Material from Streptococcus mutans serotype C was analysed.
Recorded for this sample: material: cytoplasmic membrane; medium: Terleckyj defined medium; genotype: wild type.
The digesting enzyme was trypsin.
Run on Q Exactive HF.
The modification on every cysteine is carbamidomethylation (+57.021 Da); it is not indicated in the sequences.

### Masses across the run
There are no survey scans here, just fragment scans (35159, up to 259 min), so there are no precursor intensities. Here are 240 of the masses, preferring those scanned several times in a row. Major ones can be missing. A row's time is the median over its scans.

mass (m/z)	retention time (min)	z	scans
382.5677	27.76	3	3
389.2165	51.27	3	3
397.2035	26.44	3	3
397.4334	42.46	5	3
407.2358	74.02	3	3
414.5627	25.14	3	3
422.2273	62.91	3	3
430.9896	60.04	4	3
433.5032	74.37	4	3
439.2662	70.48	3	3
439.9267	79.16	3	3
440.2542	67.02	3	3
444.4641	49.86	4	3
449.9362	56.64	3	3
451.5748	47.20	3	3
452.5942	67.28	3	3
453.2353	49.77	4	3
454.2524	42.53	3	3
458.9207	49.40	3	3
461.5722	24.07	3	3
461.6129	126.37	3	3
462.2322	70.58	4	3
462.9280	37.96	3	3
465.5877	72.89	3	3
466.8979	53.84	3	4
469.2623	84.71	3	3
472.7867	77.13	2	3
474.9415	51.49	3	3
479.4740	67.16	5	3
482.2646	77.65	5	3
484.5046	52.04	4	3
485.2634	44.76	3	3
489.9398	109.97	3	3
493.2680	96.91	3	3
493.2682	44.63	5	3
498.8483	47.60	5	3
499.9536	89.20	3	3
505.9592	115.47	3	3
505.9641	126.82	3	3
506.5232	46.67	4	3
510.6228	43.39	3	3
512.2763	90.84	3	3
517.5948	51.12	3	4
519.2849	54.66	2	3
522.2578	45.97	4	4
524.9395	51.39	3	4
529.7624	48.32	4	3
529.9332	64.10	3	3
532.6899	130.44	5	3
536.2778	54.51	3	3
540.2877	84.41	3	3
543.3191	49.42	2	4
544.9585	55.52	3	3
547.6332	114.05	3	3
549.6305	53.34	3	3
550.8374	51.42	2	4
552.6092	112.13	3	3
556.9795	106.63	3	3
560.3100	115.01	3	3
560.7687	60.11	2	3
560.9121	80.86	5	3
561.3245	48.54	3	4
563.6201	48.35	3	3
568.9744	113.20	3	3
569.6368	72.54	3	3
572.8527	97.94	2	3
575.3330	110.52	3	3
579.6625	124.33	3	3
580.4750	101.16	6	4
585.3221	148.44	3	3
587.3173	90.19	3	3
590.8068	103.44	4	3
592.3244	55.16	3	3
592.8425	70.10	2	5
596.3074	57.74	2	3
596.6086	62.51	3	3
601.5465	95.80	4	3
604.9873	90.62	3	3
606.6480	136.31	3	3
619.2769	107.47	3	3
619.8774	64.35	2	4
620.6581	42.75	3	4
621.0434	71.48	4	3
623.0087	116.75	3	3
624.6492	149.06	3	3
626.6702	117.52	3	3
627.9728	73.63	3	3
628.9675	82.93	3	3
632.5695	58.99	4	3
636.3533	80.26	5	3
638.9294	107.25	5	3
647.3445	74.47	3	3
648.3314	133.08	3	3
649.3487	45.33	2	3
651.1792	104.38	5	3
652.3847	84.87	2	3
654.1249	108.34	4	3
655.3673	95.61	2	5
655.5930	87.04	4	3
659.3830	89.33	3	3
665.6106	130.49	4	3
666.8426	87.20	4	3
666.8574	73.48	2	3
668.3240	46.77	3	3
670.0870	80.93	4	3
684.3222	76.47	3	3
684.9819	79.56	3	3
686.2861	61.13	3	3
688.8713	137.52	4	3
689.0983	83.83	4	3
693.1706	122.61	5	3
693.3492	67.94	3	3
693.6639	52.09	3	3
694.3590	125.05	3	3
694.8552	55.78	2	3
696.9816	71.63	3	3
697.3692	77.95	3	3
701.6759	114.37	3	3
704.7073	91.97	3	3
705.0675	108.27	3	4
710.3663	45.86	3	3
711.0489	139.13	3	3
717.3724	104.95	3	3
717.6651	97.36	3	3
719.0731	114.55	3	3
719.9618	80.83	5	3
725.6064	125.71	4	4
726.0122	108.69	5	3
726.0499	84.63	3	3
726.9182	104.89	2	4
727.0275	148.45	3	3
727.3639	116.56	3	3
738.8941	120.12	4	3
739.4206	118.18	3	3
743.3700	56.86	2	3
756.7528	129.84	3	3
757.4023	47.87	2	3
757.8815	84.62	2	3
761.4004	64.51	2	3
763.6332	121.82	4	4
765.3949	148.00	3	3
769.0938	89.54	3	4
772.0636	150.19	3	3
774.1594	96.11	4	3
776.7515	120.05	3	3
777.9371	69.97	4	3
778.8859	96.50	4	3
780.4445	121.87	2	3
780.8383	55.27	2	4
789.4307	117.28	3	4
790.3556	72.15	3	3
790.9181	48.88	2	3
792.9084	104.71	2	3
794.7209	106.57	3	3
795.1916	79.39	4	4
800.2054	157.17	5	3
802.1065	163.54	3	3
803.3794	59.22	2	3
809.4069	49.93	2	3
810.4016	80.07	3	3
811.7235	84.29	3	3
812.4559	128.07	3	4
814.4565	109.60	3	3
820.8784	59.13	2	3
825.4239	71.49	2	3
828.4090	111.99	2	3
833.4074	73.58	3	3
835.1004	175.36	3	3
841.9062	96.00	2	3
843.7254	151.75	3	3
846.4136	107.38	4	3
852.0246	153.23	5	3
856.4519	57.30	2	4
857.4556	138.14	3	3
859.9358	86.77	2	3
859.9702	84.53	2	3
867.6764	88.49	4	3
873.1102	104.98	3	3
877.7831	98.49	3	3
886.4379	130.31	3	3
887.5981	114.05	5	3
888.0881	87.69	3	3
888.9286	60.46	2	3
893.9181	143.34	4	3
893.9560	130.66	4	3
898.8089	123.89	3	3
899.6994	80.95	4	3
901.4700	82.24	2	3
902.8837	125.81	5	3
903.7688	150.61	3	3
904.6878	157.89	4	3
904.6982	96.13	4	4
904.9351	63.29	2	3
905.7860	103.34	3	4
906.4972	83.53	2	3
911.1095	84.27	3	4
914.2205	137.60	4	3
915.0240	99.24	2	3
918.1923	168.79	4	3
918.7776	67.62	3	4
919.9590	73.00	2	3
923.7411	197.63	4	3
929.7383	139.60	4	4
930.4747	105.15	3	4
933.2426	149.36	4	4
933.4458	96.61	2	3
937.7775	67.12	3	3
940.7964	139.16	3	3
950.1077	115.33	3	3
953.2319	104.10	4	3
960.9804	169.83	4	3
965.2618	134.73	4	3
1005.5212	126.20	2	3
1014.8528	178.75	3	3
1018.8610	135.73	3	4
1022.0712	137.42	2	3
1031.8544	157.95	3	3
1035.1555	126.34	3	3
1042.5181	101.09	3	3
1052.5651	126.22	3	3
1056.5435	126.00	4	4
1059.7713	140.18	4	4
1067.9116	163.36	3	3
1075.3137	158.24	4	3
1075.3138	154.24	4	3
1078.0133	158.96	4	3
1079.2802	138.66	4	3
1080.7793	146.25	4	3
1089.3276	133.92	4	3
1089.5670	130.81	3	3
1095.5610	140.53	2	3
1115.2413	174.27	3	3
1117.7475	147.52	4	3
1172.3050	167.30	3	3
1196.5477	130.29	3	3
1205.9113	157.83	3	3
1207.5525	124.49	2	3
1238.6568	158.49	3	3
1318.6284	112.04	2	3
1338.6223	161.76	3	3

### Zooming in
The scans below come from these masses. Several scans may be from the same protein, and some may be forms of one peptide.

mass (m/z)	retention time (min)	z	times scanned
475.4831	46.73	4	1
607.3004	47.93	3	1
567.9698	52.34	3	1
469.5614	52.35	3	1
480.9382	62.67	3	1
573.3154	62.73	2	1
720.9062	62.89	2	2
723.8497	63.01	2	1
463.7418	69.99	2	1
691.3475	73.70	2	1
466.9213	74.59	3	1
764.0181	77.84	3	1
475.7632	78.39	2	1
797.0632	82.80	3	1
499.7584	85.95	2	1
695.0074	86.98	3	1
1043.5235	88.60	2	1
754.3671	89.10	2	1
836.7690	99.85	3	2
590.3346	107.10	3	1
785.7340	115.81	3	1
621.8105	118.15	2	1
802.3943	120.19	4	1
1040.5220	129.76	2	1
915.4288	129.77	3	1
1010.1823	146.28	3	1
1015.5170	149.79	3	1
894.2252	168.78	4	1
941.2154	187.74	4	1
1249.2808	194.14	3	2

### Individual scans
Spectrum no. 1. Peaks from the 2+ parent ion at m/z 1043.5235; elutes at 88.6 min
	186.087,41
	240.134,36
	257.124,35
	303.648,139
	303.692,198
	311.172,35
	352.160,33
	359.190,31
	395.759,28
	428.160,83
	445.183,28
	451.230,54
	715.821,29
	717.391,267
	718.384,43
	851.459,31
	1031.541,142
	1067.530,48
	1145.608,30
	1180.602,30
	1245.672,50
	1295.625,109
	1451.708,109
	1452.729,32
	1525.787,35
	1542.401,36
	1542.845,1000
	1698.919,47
Peak annotations:
  851.459 y7
  1067.530 y9
  1180.602 y10
  1295.625 y11
  359.190 b4
  240.134 b3-H2O
Leading candidate: GSITFEGVDITDKSNDIFK
Reliability: 0.90
Other possibilities: none
Protein: Amino acid ABC transporter ATP-binding protein (IGS65_005115, A0AAX1K0P0)

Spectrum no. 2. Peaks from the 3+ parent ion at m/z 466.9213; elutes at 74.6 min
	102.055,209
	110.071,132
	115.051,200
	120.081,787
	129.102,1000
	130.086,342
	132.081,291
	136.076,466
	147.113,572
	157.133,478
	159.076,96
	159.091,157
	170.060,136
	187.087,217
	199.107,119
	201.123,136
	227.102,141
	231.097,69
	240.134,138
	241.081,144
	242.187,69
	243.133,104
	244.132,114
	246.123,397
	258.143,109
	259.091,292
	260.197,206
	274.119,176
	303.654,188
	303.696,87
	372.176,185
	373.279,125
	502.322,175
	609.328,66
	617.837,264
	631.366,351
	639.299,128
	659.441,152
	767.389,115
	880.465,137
Peak annotations:
  147.113 y1
  260.197 y2
  373.279 y3
  502.322 y4
  631.366 y5
  129.102 y1-H2O
  130.086 y1-NH3
  242.187 y2-H2O
  372.176 LEE internal
  102.055 imm(E)
  120.081 imm(F)
  136.076 imm(Y)
Leading candidate: YKEFSLEEIIK
Reliability: 0.99
Other possibilities: none
Protein: Bacitracin synthetase 1 BacA (bacA1, Q8DTJ5)

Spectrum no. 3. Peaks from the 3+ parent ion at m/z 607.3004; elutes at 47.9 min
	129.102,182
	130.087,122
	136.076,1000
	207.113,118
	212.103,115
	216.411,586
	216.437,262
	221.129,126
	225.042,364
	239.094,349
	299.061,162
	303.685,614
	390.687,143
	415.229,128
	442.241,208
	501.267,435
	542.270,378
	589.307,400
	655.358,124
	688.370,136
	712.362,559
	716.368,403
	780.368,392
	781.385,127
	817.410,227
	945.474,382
Peak annotations:
  501.267 y4
  712.362 y6
  442.241 b4
  589.307 b5
  688.370 b6
  817.410 b7
  945.474 b8
  129.102 y1-H2O
  130.087 y1-NH3
  212.103 PN internal
  136.076 imm(Y)
Leading candidate: RVADFVEQYPNPEQK
Reliability: 0.90
Other possibilities: none
Protein: Primosomal protein DnaI (dnaI, A0AAX1K212)

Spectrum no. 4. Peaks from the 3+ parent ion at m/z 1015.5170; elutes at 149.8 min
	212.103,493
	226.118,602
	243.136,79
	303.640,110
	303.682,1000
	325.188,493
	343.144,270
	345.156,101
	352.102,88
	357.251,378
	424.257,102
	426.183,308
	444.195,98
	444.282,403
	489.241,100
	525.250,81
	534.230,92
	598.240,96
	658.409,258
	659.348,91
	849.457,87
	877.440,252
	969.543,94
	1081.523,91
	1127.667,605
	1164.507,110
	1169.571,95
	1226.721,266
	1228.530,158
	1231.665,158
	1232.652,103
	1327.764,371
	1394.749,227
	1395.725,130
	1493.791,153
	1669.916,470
Peak annotations:
  357.251 y3
  444.282 y4
  658.409 y6
  1127.667 y10
  1226.721 y11
  1327.764 y12
  1669.916 y15
  352.102 b3
  598.240 b5
  1228.530 b10
  343.144 PNM internal
Leading candidate: M(ox)GM(ox)VFQQFNLFPNMTVLENITLSPIK
Reliability: 0.90
Other possibilities: none
Protein: Amino acid ABC transporter ATP-binding protein (IGS65_005115, A0AAX1K0P0)

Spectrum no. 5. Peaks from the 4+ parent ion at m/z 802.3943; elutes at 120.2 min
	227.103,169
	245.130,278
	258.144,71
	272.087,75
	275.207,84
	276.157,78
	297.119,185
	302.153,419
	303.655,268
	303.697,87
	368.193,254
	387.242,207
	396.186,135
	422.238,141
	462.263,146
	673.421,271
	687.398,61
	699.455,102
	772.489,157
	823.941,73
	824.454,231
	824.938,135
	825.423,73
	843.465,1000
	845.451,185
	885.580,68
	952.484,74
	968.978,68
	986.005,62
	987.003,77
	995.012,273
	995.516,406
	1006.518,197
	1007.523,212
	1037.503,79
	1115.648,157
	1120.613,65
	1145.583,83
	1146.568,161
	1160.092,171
Peak annotations: no assignments
Leading candidate: unidentified

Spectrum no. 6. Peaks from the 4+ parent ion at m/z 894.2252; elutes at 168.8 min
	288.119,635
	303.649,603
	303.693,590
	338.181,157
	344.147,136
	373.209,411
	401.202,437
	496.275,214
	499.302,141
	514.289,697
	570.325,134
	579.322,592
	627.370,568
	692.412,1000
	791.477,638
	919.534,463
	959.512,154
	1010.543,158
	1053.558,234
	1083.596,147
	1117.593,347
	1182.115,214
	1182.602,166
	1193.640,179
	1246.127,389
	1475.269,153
Peak annotations:
  338.181 y2
  579.322 y4
  692.412 y5
  791.477 y6
  919.534 y7
  1053.558 y17(2+)
  1117.593 y18(2+)
  1182.115 y19(2+)
  288.119 b3
  401.202 b4
  514.289 b5
  627.370 b6
  1083.596 b10
  496.275 b5-H2O
  1193.640 b12-H2O
  373.209 a4
  344.147 LDD internal
Leading candidate: TADILILDDIGAEQSTSWIRDEVLQVILQYR
Reliability: 0.90
Other possibilities: none
Protein: Primosomal protein DnaI (dnaI, A0AAX1K212)

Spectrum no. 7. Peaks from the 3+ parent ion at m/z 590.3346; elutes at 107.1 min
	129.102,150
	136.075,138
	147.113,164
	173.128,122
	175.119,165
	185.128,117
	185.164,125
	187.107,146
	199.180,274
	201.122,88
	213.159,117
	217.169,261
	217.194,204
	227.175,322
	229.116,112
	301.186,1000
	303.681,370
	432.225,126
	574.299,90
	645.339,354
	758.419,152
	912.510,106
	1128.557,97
Peak annotations:
  147.113 y1
  301.186 y3
  432.225 y4
  574.299 y6
  645.339 y7
  758.419 y8
  227.175 b2
  912.510 b9
  129.102 y1-H2O
  187.107 y2-NH3
  199.180 a2
  185.128 LA internal
  185.164 LV-CO internal
  201.122 VE-CO internal
  213.159 LV internal
  229.116 VE internal
Leading candidate: LLLVETGGEVLAAAMPGK
Reliability: 0.90
Other possibilities: none
Protein: CDP-diacylglycerol--glycerol-3-phosphate 3-phosphatidyltransferase (pgsA, A0AAX1K1W0)

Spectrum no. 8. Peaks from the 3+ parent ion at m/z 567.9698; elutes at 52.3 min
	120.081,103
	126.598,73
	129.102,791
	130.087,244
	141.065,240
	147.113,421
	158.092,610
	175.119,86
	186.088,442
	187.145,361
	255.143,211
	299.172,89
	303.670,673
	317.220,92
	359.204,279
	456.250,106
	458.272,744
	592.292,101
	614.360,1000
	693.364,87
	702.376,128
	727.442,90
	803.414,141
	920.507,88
Peak annotations:
  147.113 y1
  317.220 y3
  803.414 y7
  702.376 y13(2+)
  186.088 b2
  299.172 b3
  129.102 y1-H2O
  130.087 y1-NH3
  693.364 y13-H2O(2+)
  158.092 a2
Leading candidate: NAINTGTVKEEIDAVK
Reliability: 0.90
Other possibilities: none
Protein: Primosomal protein DnaI (dnaI, A0AAX1K212)

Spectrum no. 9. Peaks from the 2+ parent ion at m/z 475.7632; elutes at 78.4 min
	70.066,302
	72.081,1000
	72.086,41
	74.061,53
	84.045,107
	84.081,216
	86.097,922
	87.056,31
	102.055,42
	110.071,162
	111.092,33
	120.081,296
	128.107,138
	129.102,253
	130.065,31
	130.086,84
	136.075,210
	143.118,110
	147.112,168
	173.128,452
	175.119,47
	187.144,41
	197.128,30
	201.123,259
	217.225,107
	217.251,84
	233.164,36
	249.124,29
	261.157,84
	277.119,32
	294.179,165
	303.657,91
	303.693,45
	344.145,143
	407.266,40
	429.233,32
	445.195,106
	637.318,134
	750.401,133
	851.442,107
Peak annotations:
  147.112 y1
  294.179 y2
  407.266 y3
  637.318 y5
  750.401 y6
  851.442 y7
  201.123 b2
  429.233 b4
  129.102 y1-H2O
  130.086 y1-NH3
  173.128 a2
  233.164 IF-CO internal
  261.157 IF internal
  344.145 IDD internal
  445.195 TIDD internal
  72.081 imm(V)
  74.061 imm(T)
  84.081 imm(K-NH3)
  86.097 imm(L/I)
  120.081 imm(F)
Leading candidate: VTIDDIFK
Reliability: 0.99
Other possibilities: none
Protein: Bacitracin synthetase 1 BacA (bacA1, Q8DTJ5)

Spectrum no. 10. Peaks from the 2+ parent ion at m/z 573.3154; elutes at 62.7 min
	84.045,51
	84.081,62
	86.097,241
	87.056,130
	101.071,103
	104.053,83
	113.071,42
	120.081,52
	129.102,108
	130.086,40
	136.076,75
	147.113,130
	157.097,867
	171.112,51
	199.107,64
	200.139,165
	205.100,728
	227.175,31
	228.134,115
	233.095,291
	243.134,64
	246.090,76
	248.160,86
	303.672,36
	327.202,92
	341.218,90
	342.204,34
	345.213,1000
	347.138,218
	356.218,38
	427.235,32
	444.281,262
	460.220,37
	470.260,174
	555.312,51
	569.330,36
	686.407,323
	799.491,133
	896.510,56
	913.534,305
Peak annotations:
  147.113 y1
  248.160 y2
  345.213 y3
  444.281 y4
  686.407 y6
  799.491 y7
  913.534 y8
  233.095 b2
  347.138 b3
  460.220 b4
  129.102 y1-H2O
  130.086 y1-NH3
  327.202 y3-H2O
  555.312 y5-H2O
  896.510 y8-NH3
  205.100 a2
  171.112 PT-CO internal
  199.107 PT internal
  200.139 NL-CO internal
  227.175 LL internal
  228.134 NL internal
  243.134 LE internal
  246.090 MN internal
  341.218 NLL internal
  342.204 LEV internal
  356.218 LLE internal
  470.260 NLLE internal
  84.045 imm(E-H2O)
  84.081 imm(K-NH3)
  86.097 imm(L/I)
  87.056 imm(N)
  104.053 imm(M)
Leading candidate: TMNLLEVPTK
Reliability: 0.99
Other possibilities: none
Protein: Amino acid ABC transporter ATP-binding protein (IGS65_005115, A0AAX1K0P0)

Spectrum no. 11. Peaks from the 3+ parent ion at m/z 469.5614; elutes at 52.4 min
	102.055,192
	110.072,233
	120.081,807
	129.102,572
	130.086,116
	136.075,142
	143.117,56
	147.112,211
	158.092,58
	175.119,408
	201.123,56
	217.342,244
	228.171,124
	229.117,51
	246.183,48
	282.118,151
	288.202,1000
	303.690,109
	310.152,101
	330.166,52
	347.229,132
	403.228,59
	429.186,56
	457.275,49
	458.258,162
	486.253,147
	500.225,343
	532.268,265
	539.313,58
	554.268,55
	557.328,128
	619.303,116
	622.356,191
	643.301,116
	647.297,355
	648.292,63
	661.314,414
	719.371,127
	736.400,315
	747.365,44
Peak annotations:
  175.119 y1
  288.202 y2
  403.228 y3
  532.268 y4
  661.314 y5
  282.118 b3
  429.186 b4
  500.225 b5
  647.297 b6
  158.092 y1-NH3
  643.301 y5-H2O
  554.268 y9-H2O(2+)
  201.123 VE-CO internal
  229.117 VE internal
  102.055 imm(E)
  110.072 imm(H)
  120.081 imm(F)
Leading candidate: SGHFAFVEEDIR
Reliability: 0.99
Other possibilities: none
Protein: Deoxyribose-phosphate aldolase (deoC, Q8DU34)
Likely interfering peptide: VKIDTINFQTVK, 3+, precursor 469.27. Ions: y1 147.112, b2 228.171, y2 246.183, y3 347.229, b5 557.328, y5 622.356, y6 736.400

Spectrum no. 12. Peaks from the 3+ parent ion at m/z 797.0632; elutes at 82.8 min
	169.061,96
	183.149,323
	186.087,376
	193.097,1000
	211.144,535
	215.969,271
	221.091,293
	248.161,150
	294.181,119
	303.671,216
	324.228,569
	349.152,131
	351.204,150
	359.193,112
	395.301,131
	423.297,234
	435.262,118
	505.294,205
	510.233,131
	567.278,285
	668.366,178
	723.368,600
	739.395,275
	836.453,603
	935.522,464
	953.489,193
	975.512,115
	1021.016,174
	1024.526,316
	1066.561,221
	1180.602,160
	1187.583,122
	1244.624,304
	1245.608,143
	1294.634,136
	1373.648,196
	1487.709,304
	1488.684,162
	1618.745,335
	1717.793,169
Peak annotations:
  248.161 y2
  505.294 y4
  668.366 y5
  739.395 y6
  953.489 y8
  1024.526 y9
  1187.583 y10
  1244.624 y11
  1373.648 y12
  1487.709 y13
  1618.745 y14
  1717.793 y15
  1021.016 y18(2+)
  221.091 b2
  349.152 b3
  359.193 y3-H2O
  193.097 a2
  183.149 PL-CO internal
  211.144 PL internal
  324.228 PLL internal
  423.297 PLLV internal
Leading candidate: GYQPLLVMNEGYADVAYKETK
Reliability: 0.99
Other possibilities: none
Protein: a variant or close relative of Primosomal protein DnaI (dnaI, A0AAX1K212)

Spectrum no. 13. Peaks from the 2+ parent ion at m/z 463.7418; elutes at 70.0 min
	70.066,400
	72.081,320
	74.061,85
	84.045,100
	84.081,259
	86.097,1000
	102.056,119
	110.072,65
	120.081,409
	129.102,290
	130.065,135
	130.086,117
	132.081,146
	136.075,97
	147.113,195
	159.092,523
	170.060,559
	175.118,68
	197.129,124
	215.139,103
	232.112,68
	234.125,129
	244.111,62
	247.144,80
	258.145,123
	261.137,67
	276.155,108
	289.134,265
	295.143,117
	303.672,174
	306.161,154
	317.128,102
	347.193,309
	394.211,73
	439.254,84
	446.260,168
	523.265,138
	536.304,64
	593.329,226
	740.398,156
Peak annotations:
  147.113 y1
  276.155 y2
  347.193 y3
  446.260 y4
  593.329 y5
  740.398 y6
  129.102 y1-H2O
  130.086 y1-NH3
  258.145 y2-H2O
  306.161 a2
  394.211 FFV internal
  72.081 imm(V)
  84.045 imm(E-H2O)
  84.081 imm(K-NH3)
  102.056 imm(E)
  120.081 imm(F)
  159.092 imm(W)
Leading candidate: WFFVAEK
Reliability: 0.99
Other possibilities: none
Protein: Class I SAM-dependent methyltransferase (IGS65_009400, A0AAX1K2L8)

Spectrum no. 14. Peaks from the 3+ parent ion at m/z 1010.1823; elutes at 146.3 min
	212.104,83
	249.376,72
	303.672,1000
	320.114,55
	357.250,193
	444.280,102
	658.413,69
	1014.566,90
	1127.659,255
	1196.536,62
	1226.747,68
Peak annotations:
  357.250 y3
  444.280 y4
  658.413 y6
  1014.566 y9
  1127.659 y10
  1226.747 y11
  320.114 b3
  1196.536 b10
  212.104 PN internal
Leading candidate: MGMVFQQFNLFPNM(ox)TVLENITLSPIK
Reliability: 0.45
Other possibilities: MGM(ox)VFQQFNLFPNMTVLENITLSPIK (confidence 0.25); M(ox)GMVFQQFNLFPNMTVLENITLSPIK (confidence 0.20)
The doubt is over which residue is modified.
Protein: Amino acid ABC transporter ATP-binding protein (IGS65_005115, A0AAX1K0P0)

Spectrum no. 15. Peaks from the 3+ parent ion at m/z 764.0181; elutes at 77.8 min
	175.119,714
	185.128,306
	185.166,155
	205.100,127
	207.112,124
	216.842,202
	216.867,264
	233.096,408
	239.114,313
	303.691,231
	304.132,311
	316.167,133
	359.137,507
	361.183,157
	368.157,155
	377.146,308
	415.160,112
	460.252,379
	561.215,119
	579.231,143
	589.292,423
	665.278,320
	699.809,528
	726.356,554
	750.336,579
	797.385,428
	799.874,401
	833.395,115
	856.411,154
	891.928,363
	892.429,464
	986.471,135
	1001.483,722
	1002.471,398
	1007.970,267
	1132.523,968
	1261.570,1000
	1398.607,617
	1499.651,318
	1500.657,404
Peak annotations:
  175.119 y1
  361.183 y3
  460.252 y4
  589.292 y5
  726.356 y6
  797.385 y7
  1001.483 y9
  1132.523 y10
  1261.570 y11
  1398.607 y12
  699.809 y12(2+)
  1499.651 y13
  750.336 y13(2+)
  799.874 y14(2+)
  856.411 y15(2+)
  891.928 y16(2+)
  1007.970 y18(2+)
  377.146 b4
  579.231 b6
  892.429 b9
  359.137 b4-H2O
  561.215 b6-H2O
  185.128 AI internal
  205.100 MT-CO internal
  233.096 MT internal
  239.114 TH internal
  304.132 TMA internal
  316.167 MAI internal
  368.157 THE internal
  1500.657 y13 M+1
Leading candidate: SGMTMAIVTHEMGFAHEVADR
Reliability: 0.99
Other possibilities: none
Protein: Amino acid ABC transporter ATP-binding protein (IGS65_005115, A0AAX1K0P0)

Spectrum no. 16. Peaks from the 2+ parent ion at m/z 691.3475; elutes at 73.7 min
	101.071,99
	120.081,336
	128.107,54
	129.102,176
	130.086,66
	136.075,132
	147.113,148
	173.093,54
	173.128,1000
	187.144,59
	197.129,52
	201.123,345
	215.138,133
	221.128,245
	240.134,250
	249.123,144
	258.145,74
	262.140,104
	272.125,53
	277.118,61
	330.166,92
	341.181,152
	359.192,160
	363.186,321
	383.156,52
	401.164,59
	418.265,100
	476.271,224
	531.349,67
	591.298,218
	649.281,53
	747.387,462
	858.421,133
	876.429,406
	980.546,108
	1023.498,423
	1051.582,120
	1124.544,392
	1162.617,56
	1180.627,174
Peak annotations:
  147.113 y1
  262.140 y2
  363.186 y3
  476.271 y4
  591.298 y5
  747.387 y7
  876.429 y8
  1023.498 y9
  1124.544 y10
  258.145 b3
  359.192 b4
  129.102 y1-H2O
  130.086 y1-NH3
  858.421 y8-H2O
  240.134 b3-H2O
  341.181 b4-H2O
  173.128 SI-CO internal
  187.144 IT-CO internal
  197.129 IT-H2O internal
  201.123 SI internal
  215.138 IT internal
  221.128 TF-CO internal
  249.123 TF internal
  272.125 GVD internal
  277.118 FE internal
  330.166 DIT internal
  401.164 EGVD internal
  120.081 imm(F)
Leading candidate: GSITFEGVDITDK
Reliability: 0.99
Other possibilities: none
Protein: Amino acid ABC transporter ATP-binding protein (IGS65_005115, A0AAX1K0P0)

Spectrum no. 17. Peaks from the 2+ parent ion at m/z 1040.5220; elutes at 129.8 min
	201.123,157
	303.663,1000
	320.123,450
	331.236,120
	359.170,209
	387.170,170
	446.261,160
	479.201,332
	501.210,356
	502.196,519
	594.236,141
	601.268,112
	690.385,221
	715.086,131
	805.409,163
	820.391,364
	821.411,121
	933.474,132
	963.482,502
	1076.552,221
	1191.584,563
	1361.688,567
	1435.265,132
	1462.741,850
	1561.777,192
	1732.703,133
Peak annotations:
  331.236 y3
  446.261 y4
  690.385 y6
  805.409 y7
  963.482 y9
  1076.552 y10
  1191.584 y11
  1361.688 y13
  1462.741 y14
  201.123 y2-NH3
  387.170 b4-NH3
  501.210 b5-H2O
  502.196 b5-NH3
  601.268 b6-NH3
  320.123 GFD internal
Leading candidate: QAGFDVTGLDLSADMLDLAK
Reliability: 0.90
Other possibilities: none
Protein: Class I SAM-dependent methyltransferase (IGS65_009400, A0AAX1K2L8)

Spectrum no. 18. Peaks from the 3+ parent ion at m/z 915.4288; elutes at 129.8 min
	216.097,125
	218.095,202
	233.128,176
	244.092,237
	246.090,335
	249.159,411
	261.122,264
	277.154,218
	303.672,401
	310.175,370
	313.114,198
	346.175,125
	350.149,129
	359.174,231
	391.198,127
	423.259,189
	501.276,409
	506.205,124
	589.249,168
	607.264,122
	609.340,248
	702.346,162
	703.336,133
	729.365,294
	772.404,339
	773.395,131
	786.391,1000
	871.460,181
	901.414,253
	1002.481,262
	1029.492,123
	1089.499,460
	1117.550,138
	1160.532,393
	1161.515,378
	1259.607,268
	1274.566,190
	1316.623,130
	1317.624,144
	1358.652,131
Peak annotations:
  310.175 y2
  423.259 y3
  609.340 y4
  772.404 y5
  871.460 y6
  1117.550 y8
  1317.624 y10
  277.154 b2
  391.198 b3
  607.264 b5
  702.346 b6-H2O
  703.336 b6-NH3
  249.159 a2
  506.205 PYMN internal
Leading candidate: YLNESLPYMNTTAEN(deam)MVYWIYK
Reliability: 0.60
Other possibilities: YLNESLPYMNTTAENMVYWIYK as its M+1 isotope (confidence 0.20); YLNESLPYMN(deam)TTAENMVYWIYK (confidence 0.05); something else (confidence 0.15)
Protein: 6-carboxy-5,6,7,8-tetrahydropterin synthase (SMU_917c, Q8DUK8)

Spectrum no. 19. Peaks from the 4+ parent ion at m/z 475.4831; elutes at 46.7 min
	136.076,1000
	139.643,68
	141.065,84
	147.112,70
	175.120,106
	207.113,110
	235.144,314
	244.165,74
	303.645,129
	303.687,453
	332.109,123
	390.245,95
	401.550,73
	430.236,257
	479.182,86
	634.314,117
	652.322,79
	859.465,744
Peak annotations:
  175.120 y1
  390.245 y3
  634.314 y5
  859.465 y7
  430.236 y7(2+)
  652.322 y11(2+)
  235.144 a2
  332.109 TDD internal
  136.076 imm(Y)
Leading candidate: VYADFTDDIPKEDSKR
Reliability: 0.90
Other possibilities: none
Protein: Class I SAM-dependent methyltransferase (IGS65_009400, A0AAX1K2L8)

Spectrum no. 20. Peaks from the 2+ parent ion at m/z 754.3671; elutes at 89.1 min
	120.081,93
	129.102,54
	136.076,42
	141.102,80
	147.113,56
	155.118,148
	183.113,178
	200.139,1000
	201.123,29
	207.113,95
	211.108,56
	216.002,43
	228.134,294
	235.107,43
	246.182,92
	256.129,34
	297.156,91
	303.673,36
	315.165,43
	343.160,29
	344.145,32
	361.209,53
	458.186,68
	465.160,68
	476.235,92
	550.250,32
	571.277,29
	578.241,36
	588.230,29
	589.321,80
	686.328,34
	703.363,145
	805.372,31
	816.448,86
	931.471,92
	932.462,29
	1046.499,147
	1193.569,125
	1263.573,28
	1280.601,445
Peak annotations:
  147.113 y1
  246.182 y2
  361.209 y3
  476.235 y4
  589.321 y5
  703.363 y6
  816.448 y7
  931.471 y8
  1046.499 y9
  1193.569 y10
  1280.601 y11
  228.134 b2
  315.165 b3
  805.372 b7
  129.102 y1-H2O
  1263.573 y11-NH3
  211.108 b2-NH3
  297.156 b3-H2O
  200.139 a2
  183.113 IS-H2O internal
  201.123 IS internal
  207.113 SF-CO internal
  235.107 SF internal
  343.160 DIN internal
  344.145 DDI internal
  458.186 DDIN internal
  465.160 SFDD internal
  120.081 imm(F)
Leading candidate: NISFDDINLDDVK
Reliability: 0.99
Other possibilities: none
Protein: Primosomal protein DnaI (dnaI, A0AAX1K212)

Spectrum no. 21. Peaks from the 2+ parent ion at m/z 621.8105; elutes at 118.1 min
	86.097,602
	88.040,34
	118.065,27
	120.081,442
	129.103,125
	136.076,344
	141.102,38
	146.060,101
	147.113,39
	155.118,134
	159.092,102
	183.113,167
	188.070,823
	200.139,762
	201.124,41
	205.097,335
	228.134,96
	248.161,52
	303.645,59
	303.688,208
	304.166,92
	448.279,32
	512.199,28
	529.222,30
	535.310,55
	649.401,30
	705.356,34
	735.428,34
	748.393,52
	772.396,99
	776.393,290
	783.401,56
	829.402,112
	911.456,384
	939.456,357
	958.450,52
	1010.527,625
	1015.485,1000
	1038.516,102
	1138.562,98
Peak annotations: no assignments
Leading candidate: no peptide assigned

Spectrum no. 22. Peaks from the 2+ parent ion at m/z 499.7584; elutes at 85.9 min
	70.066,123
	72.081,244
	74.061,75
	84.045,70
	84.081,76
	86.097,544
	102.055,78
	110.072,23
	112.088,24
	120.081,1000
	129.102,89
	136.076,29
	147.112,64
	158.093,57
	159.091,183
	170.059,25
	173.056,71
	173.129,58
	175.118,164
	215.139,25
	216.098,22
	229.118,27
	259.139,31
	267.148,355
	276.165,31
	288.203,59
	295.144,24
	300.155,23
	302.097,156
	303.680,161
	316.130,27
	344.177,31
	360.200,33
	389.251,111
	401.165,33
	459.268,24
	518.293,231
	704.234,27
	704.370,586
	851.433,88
Peak annotations:
  175.118 y1
  276.165 y2
  389.251 y3
  518.293 y4
  704.370 y5
  851.433 y6
  295.144 b2
  158.093 y1-NH3
  259.139 y2-NH3
  344.177 y5-NH3(2+)
  267.148 a2
  215.139 LT internal
  316.130 WE internal
  74.061 imm(T)
  84.045 imm(E-H2O)
  86.097 imm(L/I)
  102.055 imm(E)
  112.088 imm(R-NH3)
  120.081 imm(F)
  159.091 imm(W)
Leading candidate: FFWELTR
Reliability: 0.99
Other possibilities: none
Protein: Uncharacterized protein (Q93D85)

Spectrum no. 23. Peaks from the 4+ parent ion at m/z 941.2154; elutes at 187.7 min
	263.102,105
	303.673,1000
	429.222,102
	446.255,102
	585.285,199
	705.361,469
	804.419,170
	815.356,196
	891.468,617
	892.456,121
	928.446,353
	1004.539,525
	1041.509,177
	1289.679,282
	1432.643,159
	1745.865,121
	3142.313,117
Peak annotations:
  446.255 y4
  705.361 y6
  804.419 y7
  891.468 y8
  1004.539 y9
  1289.679 y12
  1745.865 y16
  815.356 b8
  928.446 b9
  1041.509 b10
  1432.643 b13
  263.102 FD internal
  585.285 PTSALD internal
Leading candidate: GLAM(ox)DPDVLLFDEPTSALDPEMVGEVLSVMQDLAK
Reliability: 0.90
Other possibilities: none
Protein: Amino acid ABC transporter ATP-binding protein (IGS65_005115, A0AAX1K0P0)

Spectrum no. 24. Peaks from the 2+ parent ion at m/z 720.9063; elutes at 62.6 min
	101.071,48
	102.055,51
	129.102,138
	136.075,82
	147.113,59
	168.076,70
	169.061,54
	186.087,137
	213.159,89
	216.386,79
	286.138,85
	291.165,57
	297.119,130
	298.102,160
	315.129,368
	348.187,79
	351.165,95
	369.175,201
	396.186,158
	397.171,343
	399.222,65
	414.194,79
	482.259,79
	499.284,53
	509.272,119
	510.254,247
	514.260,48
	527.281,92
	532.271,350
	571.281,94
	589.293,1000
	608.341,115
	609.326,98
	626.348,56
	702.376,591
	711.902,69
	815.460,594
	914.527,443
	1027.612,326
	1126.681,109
Peak annotations:
  147.113 y1
  291.165 y3
  348.187 y4
  532.271 y6
  589.293 y7
  702.376 y8
  815.460 y9
  914.527 y10
  1027.612 y11
  1126.681 y12
  186.087 b2
  315.129 b3
  414.194 b4
  527.281 b5
  626.348 b6
  129.102 y1-H2O
  514.260 y6-H2O
  571.281 y7-H2O
  168.076 b2-H2O
  169.061 b2-NH3
  297.119 b3-H2O
  298.102 b3-NH3
  396.186 b4-H2O
  397.171 b4-NH3
  509.272 b5-H2O
  510.254 b5-NH3
  608.341 b6-H2O
  609.326 b6-NH3
  101.071 a1
  499.284 a5
  711.902 p-H2O(2+)
  213.159 VL internal
  286.138 GEV internal
  399.222 GEVL internal
  102.055 imm(E)
Leading candidate: QGEVLVIIGPSGSGK
Reliability: 0.99
Other possibilities: none
Protein: Amino acid ABC transporter ATP-binding protein (IGS65_005115, A0AAX1K0P0)

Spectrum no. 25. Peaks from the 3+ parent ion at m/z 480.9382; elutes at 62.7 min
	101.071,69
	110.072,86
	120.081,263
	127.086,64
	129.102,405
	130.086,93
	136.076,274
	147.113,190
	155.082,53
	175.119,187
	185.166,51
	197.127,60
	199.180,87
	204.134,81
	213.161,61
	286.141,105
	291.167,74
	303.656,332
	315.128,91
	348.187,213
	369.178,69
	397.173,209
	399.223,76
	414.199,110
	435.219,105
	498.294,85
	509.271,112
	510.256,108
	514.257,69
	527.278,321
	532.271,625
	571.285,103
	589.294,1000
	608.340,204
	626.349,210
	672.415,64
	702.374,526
Same neutral mass as scan 24, in a different charge state and at about the same time. Recurring here: that scan's b5, b6, y1, y3, y4, y6, y7 and y8.
Peak annotations:
  147.113 y1
  204.134 y2
  291.167 y3
  348.187 y4
  435.219 y5
  532.271 y6
  589.294 y7
  702.374 y8
  315.128 b3
  414.199 b4
  527.278 b5
  626.349 b6
  129.102 y1-H2O
  130.086 y1-NH3
  514.257 y6-H2O
  571.285 y7-H2O
  286.141 y7-H2O(2+)
  399.223 y9-H2O(2+)
  397.173 b4-NH3
  509.271 b5-H2O
  510.256 b5-NH3
  608.340 b6-H2O
  101.071 a1
  127.086 GP-CO internal
  155.082 GP internal
  185.166 VL-CO internal
  213.161 VL internal
Leading candidate: QGEVLVIIGPSGSGK
Reliability: 0.99
Other possibilities: none
Protein: Amino acid ABC transporter ATP-binding protein (IGS65_005115, A0AAX1K0P0)

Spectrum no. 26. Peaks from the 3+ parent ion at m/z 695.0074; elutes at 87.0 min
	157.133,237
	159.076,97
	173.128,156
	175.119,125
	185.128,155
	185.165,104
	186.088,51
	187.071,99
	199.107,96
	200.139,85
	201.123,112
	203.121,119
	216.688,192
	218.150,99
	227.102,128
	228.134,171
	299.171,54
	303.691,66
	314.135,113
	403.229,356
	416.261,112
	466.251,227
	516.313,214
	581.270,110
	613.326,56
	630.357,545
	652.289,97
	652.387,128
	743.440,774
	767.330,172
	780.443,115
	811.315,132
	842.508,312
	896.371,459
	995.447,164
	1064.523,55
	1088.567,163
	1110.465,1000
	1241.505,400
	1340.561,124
Peak annotations:
  218.150 y2
  403.229 y4
  516.313 y5
  630.357 y6
  743.440 y7
  842.508 y8
  1088.567 y10
  187.071 b2
  581.270 b6
  767.330 b8
  896.371 b9
  995.447 b10
  1110.465 b11
  1241.505 b12
  1340.561 b13
  200.139 y2-H2O
  201.123 y2-NH3
  613.326 y6-NH3
  159.076 a2
  157.133 AI-CO internal
  185.128 AI internal
  186.088 GQ internal
  228.134 IN internal
  299.171 IGQ internal
Leading candidate: DAISHGADEVDMVINIGQAK
Reliability: 0.99
Other possibilities: none
Protein: Deoxyribose-phosphate aldolase (deoC, Q8DU34)

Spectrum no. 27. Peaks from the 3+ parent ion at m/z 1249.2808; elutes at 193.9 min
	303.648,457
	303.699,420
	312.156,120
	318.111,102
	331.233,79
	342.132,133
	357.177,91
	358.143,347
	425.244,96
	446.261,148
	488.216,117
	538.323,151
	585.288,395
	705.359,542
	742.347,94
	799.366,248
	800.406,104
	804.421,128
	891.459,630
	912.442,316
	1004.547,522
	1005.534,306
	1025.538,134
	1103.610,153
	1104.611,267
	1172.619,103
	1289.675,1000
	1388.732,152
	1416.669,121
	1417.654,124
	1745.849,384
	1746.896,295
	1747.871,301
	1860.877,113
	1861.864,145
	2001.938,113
Compared with scan 23, this peptide measures about 16.01 Da lighter. The peaks in common include scan 23's y4, y6, y7, y8, y9 and y12. Shifted by that mass: that scan's b9 to 912.442.
Peak annotations:
  331.233 y3
  446.261 y4
  705.359 y6
  804.421 y7
  891.459 y8
  1004.547 y9
  1103.610 y10
  1289.675 y12
  1388.732 y13
  1860.877 y17
  488.216 b5
  799.366 b8
  912.442 b9
  1025.538 b10
  1416.669 b13
  312.156 PDV internal
  318.111 AMD internal
  342.132 DEP internal
  357.177 QDL internal
  358.143 PEM internal
  538.323 PDVLL internal
  585.288 PTSALD internal
Leading candidate: GLAMDPDVLLFDEPTSALDPEMVGEVLSVMQDLAK
Reliability: 0.99
Other possibilities: none
Protein: Amino acid ABC transporter ATP-binding protein (IGS65_005115, A0AAX1K0P0)

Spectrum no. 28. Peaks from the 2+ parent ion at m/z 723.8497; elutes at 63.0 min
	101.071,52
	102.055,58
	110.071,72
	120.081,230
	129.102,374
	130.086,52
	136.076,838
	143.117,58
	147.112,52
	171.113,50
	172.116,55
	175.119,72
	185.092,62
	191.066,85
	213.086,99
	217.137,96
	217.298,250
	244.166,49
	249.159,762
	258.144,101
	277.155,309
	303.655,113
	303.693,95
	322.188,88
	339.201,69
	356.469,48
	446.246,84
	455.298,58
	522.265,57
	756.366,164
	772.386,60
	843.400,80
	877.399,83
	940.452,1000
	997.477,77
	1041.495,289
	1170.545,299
Peak annotations:
  175.119 y1
  322.188 y2
  522.265 y4
  756.366 y6
  843.400 y7
  940.452 y8
  1041.495 y9
  1170.545 y10
  277.155 b2
  249.159 a2
  185.092 PS internal
  102.055 imm(E)
  120.081 imm(F)
  136.076 imm(Y)
Leading candidate: LYETPSAYAEFR
Reliability: 0.99
Other possibilities: none
Protein: 6-carboxy-5,6,7,8-tetrahydropterin synthase (SMU_917c, Q8DUK8)

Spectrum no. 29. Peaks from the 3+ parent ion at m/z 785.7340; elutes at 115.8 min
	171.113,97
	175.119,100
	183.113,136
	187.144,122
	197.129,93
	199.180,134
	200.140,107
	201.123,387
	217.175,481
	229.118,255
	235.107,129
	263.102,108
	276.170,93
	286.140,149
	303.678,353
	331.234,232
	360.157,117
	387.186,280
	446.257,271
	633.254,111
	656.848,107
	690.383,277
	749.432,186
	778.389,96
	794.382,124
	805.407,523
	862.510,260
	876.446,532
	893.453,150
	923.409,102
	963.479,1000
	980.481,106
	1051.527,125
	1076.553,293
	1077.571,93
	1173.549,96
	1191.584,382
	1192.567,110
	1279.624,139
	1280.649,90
Against scan 17, this peptide measures about 275.15 Da heavier. Shared peaks include scan 17's y3, y4, y6, y7, y9, y10 and y11.
Peak annotations:
  331.234 y3
  446.257 y4
  690.383 y6
  805.407 y7
  876.446 y8
  963.479 y9
  1076.553 y10
  1191.584 y11
  276.170 b2
  794.382 b7
  893.453 b8
  1051.527 b10
  1279.624 b12
  200.140 y2-H2O
  201.123 y2-NH3
  171.113 GL internal
  229.118 LD internal
  235.107 FD-CO internal
  263.102 FD internal
  286.140 GLD internal
  360.157 DML internal
  387.186 TGLD internal
Leading candidate: FKQAGFDVTGLDLSADMLDLAK
Reliability: 0.99
Other possibilities: none
Protein: Class I SAM-dependent methyltransferase (IGS65_009400, A0AAX1K2L8)

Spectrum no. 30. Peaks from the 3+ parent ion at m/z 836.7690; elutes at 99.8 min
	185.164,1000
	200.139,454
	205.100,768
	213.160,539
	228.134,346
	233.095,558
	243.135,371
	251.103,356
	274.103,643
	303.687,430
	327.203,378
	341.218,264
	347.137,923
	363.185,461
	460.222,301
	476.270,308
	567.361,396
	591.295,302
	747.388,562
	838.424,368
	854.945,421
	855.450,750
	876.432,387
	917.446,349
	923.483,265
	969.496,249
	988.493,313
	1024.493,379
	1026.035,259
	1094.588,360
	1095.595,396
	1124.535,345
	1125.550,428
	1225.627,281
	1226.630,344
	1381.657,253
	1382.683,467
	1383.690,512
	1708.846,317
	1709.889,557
Relative to scan 16, this peptide measures about 1126.60 Da heavier. The peaks in common include that scan's y3, y4, y5, y7, y8 and y10.
Peak annotations:
  363.185 y3
  476.270 y4
  591.295 y5
  747.388 y7
  876.432 y8
  1124.535 y10
  1381.657 y13
  233.095 b2
  347.137 b3
  460.222 b4
  205.100 a2
  327.203 PTK internal
  341.218 NLL internal
Leading candidate: TMNLLEVPTKGSITFEGVDITDK
Reliability: 0.90
Other possibilities: none
Protein: Amino acid ABC transporter ATP-binding protein (IGS65_005115, A0AAX1K0P0)

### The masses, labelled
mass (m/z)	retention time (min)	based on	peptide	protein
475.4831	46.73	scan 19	VYADFTDDIPKEDSKR	Class I SAM-dependent methyltransferase (A0AAX1K2L8)
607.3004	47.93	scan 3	RVADFVEQYPNPEQK	dnaI
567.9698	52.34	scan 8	NAINTGTVKEEIDAVK	dnaI
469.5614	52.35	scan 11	SGHFAFVEEDIR	deoC
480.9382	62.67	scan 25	QGEVLVIIGPSGSGK	Amino acid ABC transporter ATP-binding protein (A0AAX1K0P0)
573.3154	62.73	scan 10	TMNLLEVPTK	Amino acid ABC transporter ATP-binding protein (A0AAX1K0P0)
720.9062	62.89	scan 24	QGEVLVIIGPSGSGK	Amino acid ABC transporter ATP-binding protein (A0AAX1K0P0)
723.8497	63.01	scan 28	LYETPSAYAEFR	6-carboxy-5,6,7,8-tetrahydropterin synthase (Q8DUK8)
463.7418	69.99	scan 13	WFFVAEK	Class I SAM-dependent methyltransferase (A0AAX1K2L8)
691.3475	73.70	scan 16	GSITFEGVDITDK	Amino acid ABC transporter ATP-binding protein (A0AAX1K0P0)
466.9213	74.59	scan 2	YKEFSLEEIIK	bacA1
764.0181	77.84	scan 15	SGMTMAIVTHEMGFAHEVADR	Amino acid ABC transporter ATP-binding protein (A0AAX1K0P0)
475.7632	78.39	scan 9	VTIDDIFK	bacA1
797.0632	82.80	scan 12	GYQPLLVMNEGYADVAYKETK	a variant or close relative of dnaI
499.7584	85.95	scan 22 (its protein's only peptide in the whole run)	FFWELTR	Uncharacterized protein (Q93D85) (rests on one peptide)
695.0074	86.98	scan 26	DAISHGADEVDMVINIGQAK	deoC
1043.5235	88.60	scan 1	GSITFEGVDITDKSNDIFK	Amino acid ABC transporter ATP-binding protein (A0AAX1K0P0)
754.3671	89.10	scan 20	NISFDDINLDDVK	dnaI
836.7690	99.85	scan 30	TMNLLEVPTKGSITFEGVDITDK	Amino acid ABC transporter ATP-binding protein (A0AAX1K0P0)
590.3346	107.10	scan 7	LLLVETGGEVLAAAMPGK	pgsA
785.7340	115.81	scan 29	FKQAGFDVTGLDLSADMLDLAK	Class I SAM-dependent methyltransferase (A0AAX1K2L8)
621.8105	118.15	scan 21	not assigned	-
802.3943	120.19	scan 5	not assigned	-
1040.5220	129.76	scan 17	QAGFDVTGLDLSADMLDLAK	Class I SAM-dependent methyltransferase (A0AAX1K2L8)
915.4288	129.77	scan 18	YLNESLPYMNTTAEN(deam)MVYWIYK (modification uncertain)	6-carboxy-5,6,7,8-tetrahydropterin synthase (Q8DUK8)
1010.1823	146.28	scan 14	MGMVFQQFNLFPNM(ox)TVLENITLSPIK (site uncertain)	Amino acid ABC transporter ATP-binding protein (A0AAX1K0P0)
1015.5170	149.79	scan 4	M(ox)GM(ox)VFQQFNLFPNMTVLENITLSPIK	Amino acid ABC transporter ATP-binding protein (A0AAX1K0P0)
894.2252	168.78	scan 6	TADILILDDIGAEQSTSWIRDEVLQVILQYR	dnaI
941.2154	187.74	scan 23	GLAM(ox)DPDVLLFDEPTSALDPEMVGEVLSVMQDLAK	Amino acid ABC transporter ATP-binding protein (A0AAX1K0P0)
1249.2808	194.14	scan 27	GLAMDPDVLLFDEPTSALDPEMVGEVLSVMQDLAK	Amino acid ABC transporter ATP-binding protein (A0AAX1K0P0)

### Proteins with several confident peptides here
- Scans 1, 4, 10, 14, 15, 16, 23, 24, 25, 27 and 30: 8 peptides of Amino acid ABC transporter ATP-binding protein (IGS65_005115, A0AAX1K0P0). These scans cover residues 30-44, 50-78, 83-108 and 154-209 of its 244 residues.
- Scans 2 and 9: 2 peptides of Bacitracin synthetase 1 BacA (bacA1, Q8DTJ5). These scans cover residues 746-753 and 1086-1096 of its 2724 residues.
- Scans 3, 6, 8, 12 and 20: 5 peptides of Primosomal protein DnaI (dnaI, A0AAX1K212) or of its close relatives.
- Scans 11 and 26: 2 peptides of Deoxyribose-phosphate aldolase (deoC, Q8DU34). These scans cover residues 79-110 of its 220 residues.
- Scans 13, 17, 19 and 29: 4 peptides of Class I SAM-dependent methyltransferase (IGS65_009400, A0AAX1K2L8). These scans cover residues 73-94 and 243-265 of its 268 residues.
- Scans 18 and 28: 2 peptides of 6-carboxy-5,6,7,8-tetrahydropterin synthase (SMU_917c, Q8DUK8). These scans cover residues 90-111 and 130-141 of its 148 residues.